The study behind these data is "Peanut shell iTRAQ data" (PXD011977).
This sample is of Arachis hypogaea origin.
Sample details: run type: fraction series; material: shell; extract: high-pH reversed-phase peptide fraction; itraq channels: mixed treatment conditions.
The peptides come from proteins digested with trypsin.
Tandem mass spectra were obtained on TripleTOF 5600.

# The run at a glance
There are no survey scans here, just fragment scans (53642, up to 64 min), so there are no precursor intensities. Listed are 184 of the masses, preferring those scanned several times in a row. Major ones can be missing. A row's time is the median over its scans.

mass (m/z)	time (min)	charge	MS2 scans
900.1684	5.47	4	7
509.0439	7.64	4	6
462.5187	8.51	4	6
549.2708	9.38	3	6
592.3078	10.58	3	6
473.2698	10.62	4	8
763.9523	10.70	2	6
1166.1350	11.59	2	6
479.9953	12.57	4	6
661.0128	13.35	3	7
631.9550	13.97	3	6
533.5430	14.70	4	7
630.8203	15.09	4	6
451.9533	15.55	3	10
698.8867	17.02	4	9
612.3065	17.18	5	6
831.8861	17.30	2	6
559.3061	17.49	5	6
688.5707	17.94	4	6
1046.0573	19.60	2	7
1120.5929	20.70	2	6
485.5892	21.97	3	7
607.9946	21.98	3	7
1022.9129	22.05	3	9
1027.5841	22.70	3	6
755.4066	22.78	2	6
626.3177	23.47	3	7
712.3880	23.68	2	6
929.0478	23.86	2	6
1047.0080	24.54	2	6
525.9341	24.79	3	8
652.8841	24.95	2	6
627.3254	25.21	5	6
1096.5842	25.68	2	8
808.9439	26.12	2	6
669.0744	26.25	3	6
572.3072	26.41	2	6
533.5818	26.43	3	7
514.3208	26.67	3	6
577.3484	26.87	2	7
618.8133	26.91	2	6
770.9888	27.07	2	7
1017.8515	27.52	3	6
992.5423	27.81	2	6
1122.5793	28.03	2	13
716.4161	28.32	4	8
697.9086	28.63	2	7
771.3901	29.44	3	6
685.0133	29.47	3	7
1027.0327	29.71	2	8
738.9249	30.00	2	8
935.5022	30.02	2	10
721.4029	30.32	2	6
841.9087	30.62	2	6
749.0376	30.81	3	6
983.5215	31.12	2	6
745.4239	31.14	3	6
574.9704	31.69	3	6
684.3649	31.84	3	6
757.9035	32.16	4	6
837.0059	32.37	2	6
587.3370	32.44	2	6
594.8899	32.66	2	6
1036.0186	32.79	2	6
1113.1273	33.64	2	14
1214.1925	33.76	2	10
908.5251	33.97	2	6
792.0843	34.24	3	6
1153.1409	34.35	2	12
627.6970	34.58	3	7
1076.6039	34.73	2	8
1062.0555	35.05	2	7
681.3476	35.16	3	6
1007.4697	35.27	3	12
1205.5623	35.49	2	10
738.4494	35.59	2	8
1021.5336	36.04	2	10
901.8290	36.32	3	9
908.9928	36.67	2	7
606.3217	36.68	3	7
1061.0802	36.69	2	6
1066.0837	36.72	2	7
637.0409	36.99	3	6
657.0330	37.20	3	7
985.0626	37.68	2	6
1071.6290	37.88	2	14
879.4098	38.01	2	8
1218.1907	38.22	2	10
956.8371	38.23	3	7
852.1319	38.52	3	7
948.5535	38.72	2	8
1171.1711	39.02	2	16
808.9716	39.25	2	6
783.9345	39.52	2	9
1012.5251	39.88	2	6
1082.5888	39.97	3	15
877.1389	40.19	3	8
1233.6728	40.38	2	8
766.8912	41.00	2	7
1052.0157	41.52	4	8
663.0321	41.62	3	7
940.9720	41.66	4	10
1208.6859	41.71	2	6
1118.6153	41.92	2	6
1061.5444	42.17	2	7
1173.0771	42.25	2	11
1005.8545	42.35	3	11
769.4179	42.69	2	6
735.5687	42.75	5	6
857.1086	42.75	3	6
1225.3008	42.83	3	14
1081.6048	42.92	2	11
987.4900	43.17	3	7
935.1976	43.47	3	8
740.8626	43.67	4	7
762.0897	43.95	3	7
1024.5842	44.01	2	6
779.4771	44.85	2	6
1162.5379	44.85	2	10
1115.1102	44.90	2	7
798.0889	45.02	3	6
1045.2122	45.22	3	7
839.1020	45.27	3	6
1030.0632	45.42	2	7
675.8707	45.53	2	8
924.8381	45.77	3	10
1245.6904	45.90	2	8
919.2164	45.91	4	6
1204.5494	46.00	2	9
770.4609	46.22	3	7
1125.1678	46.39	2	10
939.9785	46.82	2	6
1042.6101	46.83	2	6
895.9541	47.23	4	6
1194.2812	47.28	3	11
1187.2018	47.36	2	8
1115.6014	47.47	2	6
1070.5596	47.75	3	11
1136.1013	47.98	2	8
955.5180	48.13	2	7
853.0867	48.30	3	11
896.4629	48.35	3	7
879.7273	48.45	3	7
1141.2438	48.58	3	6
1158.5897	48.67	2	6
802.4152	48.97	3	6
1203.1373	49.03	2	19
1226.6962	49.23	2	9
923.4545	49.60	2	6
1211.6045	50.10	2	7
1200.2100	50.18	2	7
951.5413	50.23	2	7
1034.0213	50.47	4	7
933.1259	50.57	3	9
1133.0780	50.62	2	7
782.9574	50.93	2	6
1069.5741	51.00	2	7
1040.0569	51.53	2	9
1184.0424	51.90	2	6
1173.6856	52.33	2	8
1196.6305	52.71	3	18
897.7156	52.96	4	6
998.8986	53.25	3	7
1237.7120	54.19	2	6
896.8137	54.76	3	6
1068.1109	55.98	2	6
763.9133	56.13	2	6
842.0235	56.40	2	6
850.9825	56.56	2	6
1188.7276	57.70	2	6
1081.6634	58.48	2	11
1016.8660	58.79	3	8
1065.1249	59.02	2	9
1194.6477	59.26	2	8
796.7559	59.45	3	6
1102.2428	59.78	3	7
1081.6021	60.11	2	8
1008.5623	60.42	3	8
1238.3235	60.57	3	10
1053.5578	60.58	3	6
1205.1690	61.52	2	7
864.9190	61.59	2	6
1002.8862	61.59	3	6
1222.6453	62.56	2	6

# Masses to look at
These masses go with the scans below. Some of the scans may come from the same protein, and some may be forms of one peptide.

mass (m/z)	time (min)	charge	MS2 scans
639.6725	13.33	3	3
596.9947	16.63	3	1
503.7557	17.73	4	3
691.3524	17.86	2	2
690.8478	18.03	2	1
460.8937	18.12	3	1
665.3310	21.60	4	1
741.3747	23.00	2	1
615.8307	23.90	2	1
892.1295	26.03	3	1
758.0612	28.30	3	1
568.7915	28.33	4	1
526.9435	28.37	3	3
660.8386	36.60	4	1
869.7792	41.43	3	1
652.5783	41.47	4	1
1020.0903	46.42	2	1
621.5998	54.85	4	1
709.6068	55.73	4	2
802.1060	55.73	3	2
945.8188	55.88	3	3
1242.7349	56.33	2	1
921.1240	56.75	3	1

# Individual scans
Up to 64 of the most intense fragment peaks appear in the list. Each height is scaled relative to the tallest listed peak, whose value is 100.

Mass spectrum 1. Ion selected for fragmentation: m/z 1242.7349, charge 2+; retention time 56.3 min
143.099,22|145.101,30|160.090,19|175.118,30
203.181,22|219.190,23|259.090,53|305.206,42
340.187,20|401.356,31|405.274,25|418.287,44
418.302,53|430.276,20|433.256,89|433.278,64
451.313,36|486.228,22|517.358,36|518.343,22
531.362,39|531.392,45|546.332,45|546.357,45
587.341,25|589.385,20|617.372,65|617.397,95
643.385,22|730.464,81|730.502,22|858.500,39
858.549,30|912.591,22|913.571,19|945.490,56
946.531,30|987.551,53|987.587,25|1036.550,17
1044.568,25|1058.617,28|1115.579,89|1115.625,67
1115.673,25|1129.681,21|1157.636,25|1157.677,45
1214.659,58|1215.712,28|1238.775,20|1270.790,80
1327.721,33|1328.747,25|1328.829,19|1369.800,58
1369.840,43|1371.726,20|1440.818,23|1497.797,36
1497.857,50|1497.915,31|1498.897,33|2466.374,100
ID: [+304.2054]-QLALQEGLLVGISSGAAAAAAIR
Match confidence: 99%
Marked peaks: [(617.397, "b3"), (730.464, "b4"), (1270.790, "b9"), (1115.625, "y13"), (433.278, "b1"), (1497.857, "y17"), (546.357, "b2"), (1157.677, "b8"), (1369.840, "b10"), (175.118, "y1"), (858.549, "b5"), (987.587, "b6"), (405.274, "a1"), (643.385, "y7"), (430.276, "y4")]

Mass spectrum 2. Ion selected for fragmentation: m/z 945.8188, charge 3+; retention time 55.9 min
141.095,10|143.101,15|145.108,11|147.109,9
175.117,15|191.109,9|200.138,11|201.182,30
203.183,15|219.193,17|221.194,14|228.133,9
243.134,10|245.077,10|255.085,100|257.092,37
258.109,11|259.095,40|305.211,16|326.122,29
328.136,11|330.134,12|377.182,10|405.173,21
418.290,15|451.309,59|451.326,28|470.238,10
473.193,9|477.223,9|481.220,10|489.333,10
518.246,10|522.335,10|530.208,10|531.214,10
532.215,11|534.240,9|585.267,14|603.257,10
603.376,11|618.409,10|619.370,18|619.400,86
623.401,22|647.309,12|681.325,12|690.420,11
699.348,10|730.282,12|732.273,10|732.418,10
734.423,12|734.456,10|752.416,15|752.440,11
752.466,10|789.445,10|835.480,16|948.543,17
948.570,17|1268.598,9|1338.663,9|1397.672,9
ID: NLNQDILDEVIEVSSDEAVETAK[+304.2054]
Match confidence: 80%
Alternatives: anything else, probability 20%
Marked peaks: [(451.326, "y1"), (623.401, "y3"), (305.211, "intact tag"), (585.267, "b5"), (681.325, "b6-NH3"), (734.423, "y4-H2O"), (752.440, "y4"), (200.138, "a2"), (470.238, "b4"), (228.133, "b2")]

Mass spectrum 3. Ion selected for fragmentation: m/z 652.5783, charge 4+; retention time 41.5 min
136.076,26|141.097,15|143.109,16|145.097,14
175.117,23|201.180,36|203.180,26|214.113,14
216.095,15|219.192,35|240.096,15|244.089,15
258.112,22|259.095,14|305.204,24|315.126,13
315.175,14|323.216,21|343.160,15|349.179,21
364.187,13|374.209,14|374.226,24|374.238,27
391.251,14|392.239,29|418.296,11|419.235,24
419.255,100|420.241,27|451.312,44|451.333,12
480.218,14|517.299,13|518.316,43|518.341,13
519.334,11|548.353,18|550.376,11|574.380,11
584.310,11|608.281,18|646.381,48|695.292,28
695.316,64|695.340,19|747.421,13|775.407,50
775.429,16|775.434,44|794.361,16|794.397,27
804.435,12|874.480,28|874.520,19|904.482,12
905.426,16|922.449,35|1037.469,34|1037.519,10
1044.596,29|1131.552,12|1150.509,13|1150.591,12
ID: [+304.2054]-NVQEVLGVGEQLDQVSQMSSR
Match confidence: 99%
Marked peaks: [(419.255, "b1"), (695.316, "y6"), (646.381, "b3"), (518.316, "b2"), (922.449, "y8"), (1037.469, "y9"), (1044.596, "b7"), (874.480, "b5"), (794.397, "y7"), (175.117, "y1"), (349.179, "y3"), (608.281, "y5"), (775.429, "b4"), (905.426, "y8-NH3"), (343.160, "DQV internal"), (480.218, "y4"), (315.126, "GEQ internal")]

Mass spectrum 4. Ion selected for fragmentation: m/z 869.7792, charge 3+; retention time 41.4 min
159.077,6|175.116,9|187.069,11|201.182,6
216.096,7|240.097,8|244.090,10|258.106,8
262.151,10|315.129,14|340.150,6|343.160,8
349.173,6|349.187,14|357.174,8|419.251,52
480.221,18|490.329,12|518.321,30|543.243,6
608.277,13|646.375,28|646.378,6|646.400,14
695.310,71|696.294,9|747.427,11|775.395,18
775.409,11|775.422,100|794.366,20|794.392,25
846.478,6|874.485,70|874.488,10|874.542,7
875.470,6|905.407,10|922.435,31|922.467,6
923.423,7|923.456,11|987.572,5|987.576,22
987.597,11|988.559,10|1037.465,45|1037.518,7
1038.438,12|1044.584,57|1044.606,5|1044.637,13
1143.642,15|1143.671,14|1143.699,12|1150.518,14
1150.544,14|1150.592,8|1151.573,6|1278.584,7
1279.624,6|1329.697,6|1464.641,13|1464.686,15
The same neutral mass as scan 3, in a different charge state and at about the same time. Shared peaks include scan 3's y1, y3, y4, y5, y6, y7, y8 and y9.
ID: [+304.2054]-NVQEVLGVGEQLDQVSQMSSR
Match confidence: 99%
Marked peaks: [(775.422, "b4"), (695.310, "y6"), (419.251, "b1"), (1037.465, "y9"), (922.435, "y8"), (518.321, "b2"), (794.392, "y7"), (987.576, "b6"), (480.221, "y4"), (1464.686, "y13"), (349.187, "y3"), (315.129, "GEQ internal"), (1143.671, "b8"), (1150.544, "y10"), (608.277, "y5"), (490.329, "a2"), (187.069, "GE internal"), (747.427, "a4"), (905.407, "y8-NH3"), (874.488, "b5"), (244.090, "DQ internal"), (262.151, "y2"), (175.116, "y1"), (343.160, "DQV internal"), (357.174, "VQE internal"), (258.106, "QE internal"), (240.097, "QE-H2O internal"), (216.096, "SQ internal"), (1278.584, "y11"), (646.378, "b3"), (159.077, "GE-CO internal"), (1044.606, "b7")]

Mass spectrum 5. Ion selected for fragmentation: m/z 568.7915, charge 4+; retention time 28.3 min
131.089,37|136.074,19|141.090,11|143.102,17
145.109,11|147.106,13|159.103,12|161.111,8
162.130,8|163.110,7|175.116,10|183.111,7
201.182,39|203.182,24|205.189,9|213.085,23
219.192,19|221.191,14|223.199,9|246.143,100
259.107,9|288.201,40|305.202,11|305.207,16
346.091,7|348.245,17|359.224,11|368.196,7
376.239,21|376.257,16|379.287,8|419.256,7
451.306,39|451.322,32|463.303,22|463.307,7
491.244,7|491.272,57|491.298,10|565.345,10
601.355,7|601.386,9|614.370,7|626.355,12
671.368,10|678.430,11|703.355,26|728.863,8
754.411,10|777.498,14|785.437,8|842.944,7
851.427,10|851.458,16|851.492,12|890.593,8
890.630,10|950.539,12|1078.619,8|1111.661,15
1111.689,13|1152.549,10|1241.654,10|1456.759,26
ID: [+304.2054]-ADPDIDDDLRDLYK[+304.2054]
Match confidence: 99%
Marked peaks: [(491.272, "b2"), (451.322, "y1"), (1456.759, "y9"), (703.355, "b4"), (136.074, "imm(Y)"), (376.257, "b1"), (1111.689, "y6"), (671.368, "y8++"), (785.437, "y10++"), (614.370, "y2"), (346.091, "DDD internal"), (842.944, "y11++")]

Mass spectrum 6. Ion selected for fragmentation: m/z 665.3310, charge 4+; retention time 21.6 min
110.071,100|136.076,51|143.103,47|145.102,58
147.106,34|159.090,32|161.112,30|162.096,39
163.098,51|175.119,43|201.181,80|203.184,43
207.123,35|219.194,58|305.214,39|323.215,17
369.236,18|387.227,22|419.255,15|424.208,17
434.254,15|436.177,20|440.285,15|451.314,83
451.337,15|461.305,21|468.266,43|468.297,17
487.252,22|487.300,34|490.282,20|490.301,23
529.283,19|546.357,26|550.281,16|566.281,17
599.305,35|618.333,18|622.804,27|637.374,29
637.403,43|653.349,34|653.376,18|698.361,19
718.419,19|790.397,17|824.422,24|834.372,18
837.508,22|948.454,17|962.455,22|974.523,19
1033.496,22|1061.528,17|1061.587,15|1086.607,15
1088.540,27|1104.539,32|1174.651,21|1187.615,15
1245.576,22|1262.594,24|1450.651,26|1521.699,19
ID: [+304.2054]-NAYHGN[+0.9840]AAGTMGATAQSIWK[+304.2054]
Match confidence: 95%
Marked peaks: [(110.071, "imm(H)"), (451.314, "y1"), (136.076, "imm(Y)"), (637.403, "y2"), (653.349, "b3"), (159.090, "imm(W)"), (1104.539, "b8"), (622.804, "b10-H2O++"), (1450.651, "b12"), (1262.594, "b10"), (490.301, "b2"), (837.508, "y4"), (1245.576, "b10-NH3"), (962.455, "b6"), (1033.496, "b7"), (1521.699, "b13"), (790.397, "b4"), (419.255, "b1")]

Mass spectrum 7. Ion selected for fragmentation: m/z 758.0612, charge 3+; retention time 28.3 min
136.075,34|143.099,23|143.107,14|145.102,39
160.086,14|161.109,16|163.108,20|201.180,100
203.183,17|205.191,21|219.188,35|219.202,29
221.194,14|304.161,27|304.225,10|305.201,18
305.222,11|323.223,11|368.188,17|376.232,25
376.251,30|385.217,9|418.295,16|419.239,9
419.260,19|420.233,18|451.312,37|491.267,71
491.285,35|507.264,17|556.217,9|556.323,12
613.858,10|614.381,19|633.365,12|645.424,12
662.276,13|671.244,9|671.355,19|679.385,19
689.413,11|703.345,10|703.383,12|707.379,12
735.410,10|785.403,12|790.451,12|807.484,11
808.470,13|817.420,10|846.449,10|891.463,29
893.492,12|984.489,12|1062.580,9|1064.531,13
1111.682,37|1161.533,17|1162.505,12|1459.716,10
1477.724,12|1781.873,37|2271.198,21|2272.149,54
Same neutral mass as scan 5, in a different charge state and at about the same time. Recurring here: scan 5's b1, b4, y1, y2 and y6.
ID: [+304.2054]-ADPDIDDDLRDLYK[+304.2054]
Match confidence: 99%
Marked peaks: [(451.312, "y1"), (1111.682, "y6"), (491.285, "b2"), (136.075, "imm(Y)"), (376.251, "b1"), (891.463, "y12++"), (614.381, "y2"), (1161.533, "b8"), (613.858, "y7++"), (703.345, "b4")]

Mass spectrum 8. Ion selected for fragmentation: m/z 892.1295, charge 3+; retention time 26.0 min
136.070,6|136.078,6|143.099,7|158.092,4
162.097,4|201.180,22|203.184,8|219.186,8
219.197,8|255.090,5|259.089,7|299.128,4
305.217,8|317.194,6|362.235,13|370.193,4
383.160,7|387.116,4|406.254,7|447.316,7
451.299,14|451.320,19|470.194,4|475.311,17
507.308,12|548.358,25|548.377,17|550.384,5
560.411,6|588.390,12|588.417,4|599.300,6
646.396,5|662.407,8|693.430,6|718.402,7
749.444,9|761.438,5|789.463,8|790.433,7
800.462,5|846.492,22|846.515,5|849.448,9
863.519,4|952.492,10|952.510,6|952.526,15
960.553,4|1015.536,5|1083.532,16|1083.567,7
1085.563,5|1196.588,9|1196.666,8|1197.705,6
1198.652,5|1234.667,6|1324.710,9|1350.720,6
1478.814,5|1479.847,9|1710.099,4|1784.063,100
ID: [+304.2054]-TTPNAYMLQQFDNPSNPK[+304.2054]
Match confidence: 99%
Marked peaks: [(846.492, "y5"), (451.320, "y1"), (548.377, "y2"), (1083.532, "b7"), (507.308, "b2"), (1324.710, "b9"), (749.444, "y4"), (662.407, "y3"), (406.254, "b1"), (718.402, "b4"), (136.078, "imm(Y)"), (952.510, "b6"), (1350.720, "y9"), (960.553, "y6")]

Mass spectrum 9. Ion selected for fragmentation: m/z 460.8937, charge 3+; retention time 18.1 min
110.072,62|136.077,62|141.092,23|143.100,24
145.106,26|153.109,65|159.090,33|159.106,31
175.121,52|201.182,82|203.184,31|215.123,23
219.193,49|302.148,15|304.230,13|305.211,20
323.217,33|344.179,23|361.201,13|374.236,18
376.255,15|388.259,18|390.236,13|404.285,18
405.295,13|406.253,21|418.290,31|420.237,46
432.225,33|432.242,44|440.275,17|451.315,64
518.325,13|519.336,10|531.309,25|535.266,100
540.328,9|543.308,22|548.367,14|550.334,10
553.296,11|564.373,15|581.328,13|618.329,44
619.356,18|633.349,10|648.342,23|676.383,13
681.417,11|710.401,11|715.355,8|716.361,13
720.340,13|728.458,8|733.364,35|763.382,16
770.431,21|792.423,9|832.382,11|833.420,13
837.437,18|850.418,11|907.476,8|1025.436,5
ID: [+304.2054]-DDIDSVAWR
Match confidence: 99%
Marked peaks: [(535.266, "b2"), (175.121, "y1"), (420.237, "b1"), (618.329, "y5"), (432.242, "y3"), (733.364, "y6"), (159.090, "imm(W)"), (531.309, "y4"), (344.179, "y2-NH3"), (648.342, "b3"), (763.382, "b4"), (361.201, "y2"), (850.418, "b5"), (715.355, "y6-H2O")]

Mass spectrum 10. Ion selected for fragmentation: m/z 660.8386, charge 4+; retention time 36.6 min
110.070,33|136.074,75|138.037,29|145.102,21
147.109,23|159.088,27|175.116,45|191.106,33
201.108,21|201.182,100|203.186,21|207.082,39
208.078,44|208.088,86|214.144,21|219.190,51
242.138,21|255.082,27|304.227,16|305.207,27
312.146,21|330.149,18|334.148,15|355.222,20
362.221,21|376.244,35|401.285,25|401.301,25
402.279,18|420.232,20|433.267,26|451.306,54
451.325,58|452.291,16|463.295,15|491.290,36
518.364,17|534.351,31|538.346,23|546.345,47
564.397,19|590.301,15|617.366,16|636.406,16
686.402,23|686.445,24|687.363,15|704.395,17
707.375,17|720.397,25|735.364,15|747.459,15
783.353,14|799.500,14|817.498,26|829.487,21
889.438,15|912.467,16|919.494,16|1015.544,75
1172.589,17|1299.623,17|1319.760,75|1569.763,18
ID: [+304.2054]-AGLASLYQDGSM[+15.9949]LTFEGQK[+304.2054]
Match confidence: 90%
Marked peaks: [(136.074, "imm(Y)"), (451.325, "y1"), (546.345, "b3"), (376.244, "b1"), (305.207, "intact tag"), (433.267, "b2"), (817.498, "b6"), (686.402, "b5-H2O"), (518.364, "a3"), (636.406, "y3"), (799.500, "b6-H2O")]

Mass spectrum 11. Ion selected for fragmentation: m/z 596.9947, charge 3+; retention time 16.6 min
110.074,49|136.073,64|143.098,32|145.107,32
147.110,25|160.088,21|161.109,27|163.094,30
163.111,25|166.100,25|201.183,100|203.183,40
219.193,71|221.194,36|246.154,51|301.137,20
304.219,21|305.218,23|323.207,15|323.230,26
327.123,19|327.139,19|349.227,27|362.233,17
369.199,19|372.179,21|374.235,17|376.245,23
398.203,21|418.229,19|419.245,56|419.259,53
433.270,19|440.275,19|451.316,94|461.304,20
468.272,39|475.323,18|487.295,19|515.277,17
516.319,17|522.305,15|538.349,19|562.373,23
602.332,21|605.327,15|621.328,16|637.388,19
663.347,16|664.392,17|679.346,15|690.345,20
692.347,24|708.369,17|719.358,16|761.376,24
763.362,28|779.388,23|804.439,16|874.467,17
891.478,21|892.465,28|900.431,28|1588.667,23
ID: [+304.2054]-YAARIWDASK[+304.2054]
Match confidence: 90%
Marked peaks: [(451.316, "y1"), (136.073, "imm(Y)"), (468.272, "b1"), (440.275, "b5++"), (538.349, "y2")]

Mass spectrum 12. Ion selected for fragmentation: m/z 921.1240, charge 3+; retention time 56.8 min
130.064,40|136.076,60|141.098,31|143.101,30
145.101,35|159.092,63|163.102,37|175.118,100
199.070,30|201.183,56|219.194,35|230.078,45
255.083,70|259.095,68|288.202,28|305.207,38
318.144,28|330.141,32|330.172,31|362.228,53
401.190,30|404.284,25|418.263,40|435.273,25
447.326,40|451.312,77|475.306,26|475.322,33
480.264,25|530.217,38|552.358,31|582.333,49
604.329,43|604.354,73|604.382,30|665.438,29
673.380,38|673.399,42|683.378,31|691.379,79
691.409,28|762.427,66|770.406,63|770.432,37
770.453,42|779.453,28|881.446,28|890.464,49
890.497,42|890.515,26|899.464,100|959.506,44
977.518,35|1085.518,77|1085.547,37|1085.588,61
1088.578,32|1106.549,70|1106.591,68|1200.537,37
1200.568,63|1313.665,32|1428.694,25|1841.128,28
ID: [+304.2054]-GLESAQSEINDLDWESTFFLR
Match confidence: 99%
Marked peaks: [(175.118, "y1"), (899.464, "y7"), (604.354, "b3"), (1106.549, "b8"), (762.427, "b5"), (159.092, "imm(W)"), (1200.568, "y9"), (362.228, "b1"), (582.333, "y4"), (959.506, "b7-H2O"), (890.497, "b6"), (447.326, "a2"), (673.380, "b4-H2O"), (1085.547, "y8"), (770.432, "y6"), (977.518, "b7"), (475.322, "b2"), (1313.665, "y10"), (683.378, "y5"), (288.202, "y2"), (881.446, "y7-H2O"), (435.273, "y3"), (1428.694, "y11")]

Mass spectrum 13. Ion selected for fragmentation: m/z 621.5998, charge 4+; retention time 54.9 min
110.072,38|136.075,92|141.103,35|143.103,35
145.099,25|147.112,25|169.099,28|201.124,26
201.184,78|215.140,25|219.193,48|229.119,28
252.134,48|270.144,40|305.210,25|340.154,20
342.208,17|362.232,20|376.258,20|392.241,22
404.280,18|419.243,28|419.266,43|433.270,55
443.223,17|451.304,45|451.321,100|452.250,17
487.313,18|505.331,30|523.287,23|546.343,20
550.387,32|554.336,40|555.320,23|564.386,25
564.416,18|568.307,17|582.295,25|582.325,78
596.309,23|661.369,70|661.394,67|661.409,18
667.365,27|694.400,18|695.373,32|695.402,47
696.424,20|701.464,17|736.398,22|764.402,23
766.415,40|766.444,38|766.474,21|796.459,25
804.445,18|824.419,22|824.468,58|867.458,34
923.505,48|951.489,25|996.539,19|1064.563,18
ID: [+304.2054]-GGYLAFTLLDSAGVLHLK[+304.2054]
Match confidence: 75%
Alternatives: anything else, probability 25%
Marked peaks: [(451.321, "y1"), (136.075, "imm(Y)"), (582.325, "b3"), (695.402, "b4"), (766.444, "b5"), (110.072, "imm(H)"), (305.210, "y5+++"), (362.232, "b1"), (996.539, "b7-H2O"), (701.464, "y3")]

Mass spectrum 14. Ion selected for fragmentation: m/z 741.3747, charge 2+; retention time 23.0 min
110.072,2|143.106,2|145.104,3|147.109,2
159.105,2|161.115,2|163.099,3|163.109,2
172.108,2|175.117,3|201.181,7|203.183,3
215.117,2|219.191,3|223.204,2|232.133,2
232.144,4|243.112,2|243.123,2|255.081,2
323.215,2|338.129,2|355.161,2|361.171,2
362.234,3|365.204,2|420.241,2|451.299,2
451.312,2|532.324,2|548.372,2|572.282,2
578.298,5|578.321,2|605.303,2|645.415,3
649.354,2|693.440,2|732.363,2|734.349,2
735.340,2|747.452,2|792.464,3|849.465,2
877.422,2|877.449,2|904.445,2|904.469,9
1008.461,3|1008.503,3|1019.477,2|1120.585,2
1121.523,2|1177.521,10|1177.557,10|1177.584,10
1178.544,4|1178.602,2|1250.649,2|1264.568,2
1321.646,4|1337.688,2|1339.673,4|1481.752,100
ID: [+304.2054]-GTDAVEMLEGR
Match confidence: 90%
Marked peaks: [(1481.752, "p"), (578.298, "b3"), (232.144, "y2"), (1008.503, "b7"), (175.117, "y1"), (362.234, "b1"), (605.303, "y5"), (877.449, "b6"), (904.445, "y8"), (649.354, "b4"), (215.117, "y2-NH3"), (732.363, "p-H2O++"), (734.349, "y6"), (1019.477, "y9")]

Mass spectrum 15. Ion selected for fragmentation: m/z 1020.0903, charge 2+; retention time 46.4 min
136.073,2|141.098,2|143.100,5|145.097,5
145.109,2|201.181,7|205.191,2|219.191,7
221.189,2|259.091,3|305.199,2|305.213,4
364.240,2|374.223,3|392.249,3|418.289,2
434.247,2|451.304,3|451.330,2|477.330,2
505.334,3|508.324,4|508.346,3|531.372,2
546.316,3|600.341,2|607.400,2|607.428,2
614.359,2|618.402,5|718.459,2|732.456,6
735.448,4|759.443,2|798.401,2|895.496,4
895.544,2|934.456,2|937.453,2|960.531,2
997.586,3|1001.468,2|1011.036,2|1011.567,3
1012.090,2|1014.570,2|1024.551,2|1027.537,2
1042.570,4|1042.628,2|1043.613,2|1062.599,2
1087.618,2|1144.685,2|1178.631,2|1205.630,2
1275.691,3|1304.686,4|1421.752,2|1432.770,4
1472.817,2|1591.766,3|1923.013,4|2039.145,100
ID: [+304.2054]-SLLNYFYVQVGK[+304.2054]
Match confidence: 99%
Marked peaks: [(732.456, "b4"), (618.402, "b3"), (1042.570, "b6"), (1432.770, "b9"), (1304.686, "b8"), (735.448, "y4"), (895.496, "b5"), (392.249, "b1"), (508.346, "y2"), (505.334, "b2"), (997.586, "y6"), (1011.567, "p-NH3++"), (1421.752, "y9"), (1205.630, "b7"), (477.330, "a2"), (607.400, "y3"), (1024.551, "b6-H2O"), (364.240, "a1"), (136.073, "imm(Y)"), (1144.685, "y7")]

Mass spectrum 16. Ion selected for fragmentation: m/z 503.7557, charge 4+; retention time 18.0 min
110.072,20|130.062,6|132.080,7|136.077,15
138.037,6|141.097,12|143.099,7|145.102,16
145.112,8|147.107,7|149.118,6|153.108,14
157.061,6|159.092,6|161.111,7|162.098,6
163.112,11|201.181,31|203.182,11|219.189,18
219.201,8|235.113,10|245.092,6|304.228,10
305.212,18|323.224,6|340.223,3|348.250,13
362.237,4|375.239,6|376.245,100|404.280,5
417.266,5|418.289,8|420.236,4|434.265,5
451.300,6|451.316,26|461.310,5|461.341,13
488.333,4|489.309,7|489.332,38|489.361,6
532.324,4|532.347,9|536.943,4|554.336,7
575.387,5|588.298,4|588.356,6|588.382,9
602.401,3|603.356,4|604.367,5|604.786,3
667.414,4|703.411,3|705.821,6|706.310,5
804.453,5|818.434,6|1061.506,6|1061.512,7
ID: [+304.2054]-AIISDFNEDDHK[+304.2054]
Match confidence: 99%
Marked peaks: [(376.245, "b1"), (489.332, "b2"), (451.316, "y1"), (110.072, "imm(H)"), (305.212, "intact tag"), (461.341, "a2"), (348.250, "a1"), (588.382, "y2"), (1061.512, "y6"), (818.434, "y4"), (705.821, "y9++"), (604.786, "y7++"), (703.411, "y3")]

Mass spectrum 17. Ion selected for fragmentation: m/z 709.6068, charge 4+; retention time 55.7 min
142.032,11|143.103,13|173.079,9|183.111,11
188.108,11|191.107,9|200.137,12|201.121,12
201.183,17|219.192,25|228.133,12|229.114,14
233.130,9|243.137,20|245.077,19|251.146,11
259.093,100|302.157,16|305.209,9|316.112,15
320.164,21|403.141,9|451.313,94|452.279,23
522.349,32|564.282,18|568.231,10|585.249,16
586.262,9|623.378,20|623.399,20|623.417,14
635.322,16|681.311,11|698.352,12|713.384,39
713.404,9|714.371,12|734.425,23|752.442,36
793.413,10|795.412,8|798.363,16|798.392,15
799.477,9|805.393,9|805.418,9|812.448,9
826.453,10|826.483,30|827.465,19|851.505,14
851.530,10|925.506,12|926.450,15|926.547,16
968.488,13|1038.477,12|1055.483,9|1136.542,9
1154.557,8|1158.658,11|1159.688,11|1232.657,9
ID: NLNQDILDEVIEVSSDEAVETAK[+304.2054]
Match confidence: 90%
Marked peaks: [(451.313, "y1"), (752.442, "y4"), (522.349, "y2"), (734.425, "y4-H2O"), (623.399, "y3"), (585.249, "b5"), (926.450, "b8"), (316.112, "DEA internal"), (851.505, "y5"), (200.137, "a2"), (698.352, "b6"), (228.133, "b2"), (1038.477, "b9-NH3"), (681.311, "b6-NH3"), (568.231, "b5-NH3"), (793.413, "b7-H2O"), (1055.483, "b9"), (1136.542, "b10-H2O"), (403.141, "SDEA internal"), (305.209, "intact tag"), (1154.557, "b10")]

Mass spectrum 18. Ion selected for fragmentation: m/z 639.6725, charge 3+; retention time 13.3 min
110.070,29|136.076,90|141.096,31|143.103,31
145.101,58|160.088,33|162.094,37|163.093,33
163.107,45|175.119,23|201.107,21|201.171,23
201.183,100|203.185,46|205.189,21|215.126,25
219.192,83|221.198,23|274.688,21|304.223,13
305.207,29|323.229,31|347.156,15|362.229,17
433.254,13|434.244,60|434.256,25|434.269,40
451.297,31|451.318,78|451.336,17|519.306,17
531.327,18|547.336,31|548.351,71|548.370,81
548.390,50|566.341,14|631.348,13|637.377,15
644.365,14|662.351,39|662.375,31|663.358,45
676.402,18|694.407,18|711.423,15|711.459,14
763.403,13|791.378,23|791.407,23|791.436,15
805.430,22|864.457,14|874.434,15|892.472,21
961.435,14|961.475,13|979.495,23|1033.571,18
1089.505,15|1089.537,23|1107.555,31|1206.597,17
ID: [+304.2054]-ELDETSQVYPK[+304.2054]
Match confidence: 99%
Marked peaks: [(136.076, "imm(Y)"), (548.370, "y2"), (451.318, "y1"), (1107.555, "b7"), (662.375, "b3"), (547.336, "b2"), (434.256, "b1"), (791.407, "b4"), (979.495, "b6"), (1089.537, "b7-H2O"), (892.472, "b5"), (274.688, "y2++"), (694.407, "y3-NH3"), (1206.597, "b8"), (711.423, "y3"), (874.434, "b5-H2O"), (864.457, "a5"), (644.365, "b3-H2O"), (961.475, "b6-H2O")]

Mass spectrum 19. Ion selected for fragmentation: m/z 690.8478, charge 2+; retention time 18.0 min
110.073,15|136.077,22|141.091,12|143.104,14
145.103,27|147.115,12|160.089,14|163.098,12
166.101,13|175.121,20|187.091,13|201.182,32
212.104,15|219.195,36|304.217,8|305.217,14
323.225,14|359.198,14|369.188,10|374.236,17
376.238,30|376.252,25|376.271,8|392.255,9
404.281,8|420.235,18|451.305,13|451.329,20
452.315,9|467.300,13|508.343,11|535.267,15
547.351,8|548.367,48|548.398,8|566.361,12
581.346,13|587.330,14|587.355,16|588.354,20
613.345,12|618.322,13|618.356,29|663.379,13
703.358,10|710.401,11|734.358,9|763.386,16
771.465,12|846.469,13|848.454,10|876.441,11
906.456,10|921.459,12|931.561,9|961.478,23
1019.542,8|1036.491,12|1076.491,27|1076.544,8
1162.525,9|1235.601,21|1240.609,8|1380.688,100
The same neutral mass as scan 9, in a different charge state and at about the same time. Recurring here: that scan's b1, b2, b4 and y1.
ID: [+304.2054]-DDIDSVAWR
Match confidence: 90%
Marked peaks: [(961.478, "y8"), (175.121, "y1"), (420.235, "b1"), (763.386, "b4"), (535.267, "b2")]

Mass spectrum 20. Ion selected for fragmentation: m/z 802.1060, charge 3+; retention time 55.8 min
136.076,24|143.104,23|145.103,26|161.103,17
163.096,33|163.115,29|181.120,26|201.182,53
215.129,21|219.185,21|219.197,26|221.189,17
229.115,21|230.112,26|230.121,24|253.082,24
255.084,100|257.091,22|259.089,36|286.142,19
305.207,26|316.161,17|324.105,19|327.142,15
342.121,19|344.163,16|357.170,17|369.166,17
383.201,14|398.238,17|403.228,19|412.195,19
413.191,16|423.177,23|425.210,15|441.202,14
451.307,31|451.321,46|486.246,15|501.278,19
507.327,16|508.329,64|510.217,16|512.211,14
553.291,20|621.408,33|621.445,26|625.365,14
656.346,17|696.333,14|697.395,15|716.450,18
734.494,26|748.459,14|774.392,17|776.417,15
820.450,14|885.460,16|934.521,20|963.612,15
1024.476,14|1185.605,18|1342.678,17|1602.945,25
ID: TQTGIEGLNIAEDVTQLIGK[+304.2054]
Match confidence: 60%
Alternatives: anything else, probability 40%
Marked peaks: [(451.321, "y1"), (230.112, "b2"), (734.494, "y4"), (963.612, "y6")]

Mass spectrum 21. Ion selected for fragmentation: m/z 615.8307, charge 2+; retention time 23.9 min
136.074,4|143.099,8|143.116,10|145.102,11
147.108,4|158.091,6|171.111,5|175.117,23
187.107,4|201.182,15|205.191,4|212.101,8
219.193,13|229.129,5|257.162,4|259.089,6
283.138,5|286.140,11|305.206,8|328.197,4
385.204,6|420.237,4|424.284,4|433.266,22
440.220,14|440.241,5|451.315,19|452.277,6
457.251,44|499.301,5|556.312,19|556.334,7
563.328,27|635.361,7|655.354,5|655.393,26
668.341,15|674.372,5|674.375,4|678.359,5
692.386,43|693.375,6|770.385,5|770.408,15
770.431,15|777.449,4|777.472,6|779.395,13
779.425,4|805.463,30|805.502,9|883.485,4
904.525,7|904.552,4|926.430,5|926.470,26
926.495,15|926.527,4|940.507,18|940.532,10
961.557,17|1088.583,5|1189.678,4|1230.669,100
ID: [+304.2054]-FTDFAAVR
Match confidence: 90%
Marked peaks: [(1230.669, "p"), (563.328, "y5"), (175.117, "y1"), (668.341, "b3"), (779.395, "y7"), (158.091, "y1-NH3"), (452.277, "b1"), (678.359, "y6"), (328.197, "y3-NH3"), (257.162, "y2-NH3"), (424.284, "a1")]

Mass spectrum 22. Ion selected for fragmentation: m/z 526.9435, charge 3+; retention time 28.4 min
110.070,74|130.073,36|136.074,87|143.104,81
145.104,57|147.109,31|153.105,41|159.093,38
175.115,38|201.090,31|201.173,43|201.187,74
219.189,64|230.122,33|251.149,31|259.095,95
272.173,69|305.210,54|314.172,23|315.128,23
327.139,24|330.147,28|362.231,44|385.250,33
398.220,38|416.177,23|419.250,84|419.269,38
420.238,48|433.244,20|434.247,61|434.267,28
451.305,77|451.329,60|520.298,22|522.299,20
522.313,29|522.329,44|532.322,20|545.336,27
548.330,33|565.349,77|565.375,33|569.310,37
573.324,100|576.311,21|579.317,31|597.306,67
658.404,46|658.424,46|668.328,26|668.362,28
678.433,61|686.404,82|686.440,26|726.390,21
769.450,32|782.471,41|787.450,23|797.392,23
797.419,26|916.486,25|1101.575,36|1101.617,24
ID: [+304.2054]-EYAEFLHLPR
Match confidence: 99%
Marked peaks: [(136.074, "imm(Y)"), (110.070, "imm(H)"), (272.173, "y2"), (434.247, "b1"), (305.210, "intact tag"), (782.471, "y6"), (385.250, "y3"), (579.317, "b2-H2O"), (522.313, "y4"), (668.362, "b3"), (797.392, "b4")]

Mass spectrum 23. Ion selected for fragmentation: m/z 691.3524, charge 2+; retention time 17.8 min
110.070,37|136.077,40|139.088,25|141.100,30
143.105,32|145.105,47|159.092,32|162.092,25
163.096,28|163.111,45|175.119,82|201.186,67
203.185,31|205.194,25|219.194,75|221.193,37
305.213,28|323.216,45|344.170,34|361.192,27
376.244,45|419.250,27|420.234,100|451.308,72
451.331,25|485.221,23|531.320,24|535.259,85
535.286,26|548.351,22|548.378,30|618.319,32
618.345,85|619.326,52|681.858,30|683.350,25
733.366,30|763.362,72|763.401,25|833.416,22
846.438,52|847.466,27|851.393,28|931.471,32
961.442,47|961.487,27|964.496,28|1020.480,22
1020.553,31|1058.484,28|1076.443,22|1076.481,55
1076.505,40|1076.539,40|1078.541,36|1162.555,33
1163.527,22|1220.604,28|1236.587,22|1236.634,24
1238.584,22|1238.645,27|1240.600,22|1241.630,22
ID: [+304.2054]-DDIDSVAWR selected as M+1
Match confidence: 99%
Marked peaks: [(420.234, "b1"), (618.345, "y5"), (535.259, "b2"), (175.119, "y1"), (846.438, "y7"), (344.170, "y2-NH3"), (159.092, "imm(W)"), (931.471, "b6-H2O"), (733.366, "y6"), (681.858, "p-H2O++"), (305.213, "intact tag"), (961.487, "y8"), (361.192, "y2")]

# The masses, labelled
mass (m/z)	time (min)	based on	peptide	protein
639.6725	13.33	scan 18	[+304.2054]-ELDETSQVYPK[+304.2054]	aminocyclopropanecarboxylate oxidase (A0A445DJF5)
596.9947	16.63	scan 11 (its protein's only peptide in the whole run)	[+304.2054]-YAARIWDASK[+304.2054]	F-box domain-containing protein (A0A445BPD7) (rests on one peptide)
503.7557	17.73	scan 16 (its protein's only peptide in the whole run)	[+304.2054]-AIISDFNEDDHK[+304.2054]	CS domain-containing protein (A0A445BSD7) (rests on one peptide)
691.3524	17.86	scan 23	[+304.2054]-DDIDSVAWR selected as M+1	Dynamin-related protein 1C (A0A444ZU90)
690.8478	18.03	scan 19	[+304.2054]-DDIDSVAWR	Dynamin-related protein 1C (A0A444ZU90)
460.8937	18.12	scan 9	[+304.2054]-DDIDSVAWR	Dynamin-related protein 1C (A0A444ZU90)
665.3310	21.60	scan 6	[+304.2054]-NAYHGN[+0.9840]AAGTMGATAQSIWK[+304.2054]	alanine--glyoxylate transaminase (A0A445AL94)
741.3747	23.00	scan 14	[+304.2054]-GTDAVEMLEGR	a variant or close relative of Dynamin-related protein 1C (A0A444ZU90)
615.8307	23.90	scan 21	[+304.2054]-FTDFAAVR	Dynamin-related protein 1C (A0A444ZU90)
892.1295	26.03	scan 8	[+304.2054]-TTPNAYMLQQFDNPSNPK[+304.2054]	Cysteine synthase (A0A445DQT8)
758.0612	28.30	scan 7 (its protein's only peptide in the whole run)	[+304.2054]-ADPDIDDDLRDLYK[+304.2054]	CCHC-type domain-containing protein (A0A444YIT3) (rests on one peptide)
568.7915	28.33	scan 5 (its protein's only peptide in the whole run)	[+304.2054]-ADPDIDDDLRDLYK[+304.2054]	CCHC-type domain-containing protein (A0A444YIT3) (rests on one peptide)
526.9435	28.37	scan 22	[+304.2054]-EYAEFLHLPR	Dynamin-related protein 1C (A0A444ZU90)
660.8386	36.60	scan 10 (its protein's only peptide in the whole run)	[+304.2054]-AGLASLYQDGSM[+15.9949]LTFEGQK[+304.2054]	histidine kinase (A0A445DLE0) (rests on one peptide)
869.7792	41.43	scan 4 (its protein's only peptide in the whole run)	[+304.2054]-NVQEVLGVGEQLDQVSQMSSR	25.3 kDa vesicle transport protein (A0A444X7K5) (rests on one peptide)
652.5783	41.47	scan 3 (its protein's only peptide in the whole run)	[+304.2054]-NVQEVLGVGEQLDQVSQMSSR	25.3 kDa vesicle transport protein (A0A444X7K5) (rests on one peptide)
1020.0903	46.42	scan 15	[+304.2054]-SLLNYFYVQVGK[+304.2054]	Dynamin-related protein 1C (A0A444ZU90)
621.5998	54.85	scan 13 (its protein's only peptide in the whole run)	[+304.2054]-GGYLAFTLLDSAGVLHLK[+304.2054] (uncertain)	Glycosyl hydrolase family 13 catalytic domain-containing protein (A0A445BGR2), if the peptide is right (rests on one peptide)
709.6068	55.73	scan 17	NLNQDILDEVIEVSSDEAVETAK[+304.2054]	Cysteine synthase (A0A445DQT8)
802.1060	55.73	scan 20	TQTGIEGLNIAEDVTQLIGK[+304.2054] (uncertain)	Cysteine synthase (A0A445DQT8), if the peptide is right
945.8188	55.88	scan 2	NLNQDILDEVIEVSSDEAVETAK[+304.2054] (uncertain)	Cysteine synthase (A0A445DQT8), if the peptide is right
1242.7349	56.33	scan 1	[+304.2054]-QLALQEGLLVGISSGAAAAAAIR	Cysteine synthase (A0A445DQT8)
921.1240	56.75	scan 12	[+304.2054]-GLESAQSEINDLDWESTFFLR	aminocyclopropanecarboxylate oxidase (A0A445DJF5)

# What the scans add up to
- Scans 1, 8 and 17: 3 peptides of Cysteine synthase (Ahy_A03g011429, A0A445DQT8). These scans cover residues 224-241 and 320-365 of its 408 residues. Scans 2 and 20 may belong here too.
- Scans 9, 14, 15, 19, 21, 22 and 23: 5 peptides of Dynamin-related protein 1C (Ahy_B03g062456, A0A444ZU90) or of its close relatives.
- Scans 12 and 18: 2 peptides of aminocyclopropanecarboxylate oxidase (Ahy_A04g021157, A0A445DJF5). These scans cover residues 74-94 and 269-279 of its 321 residues.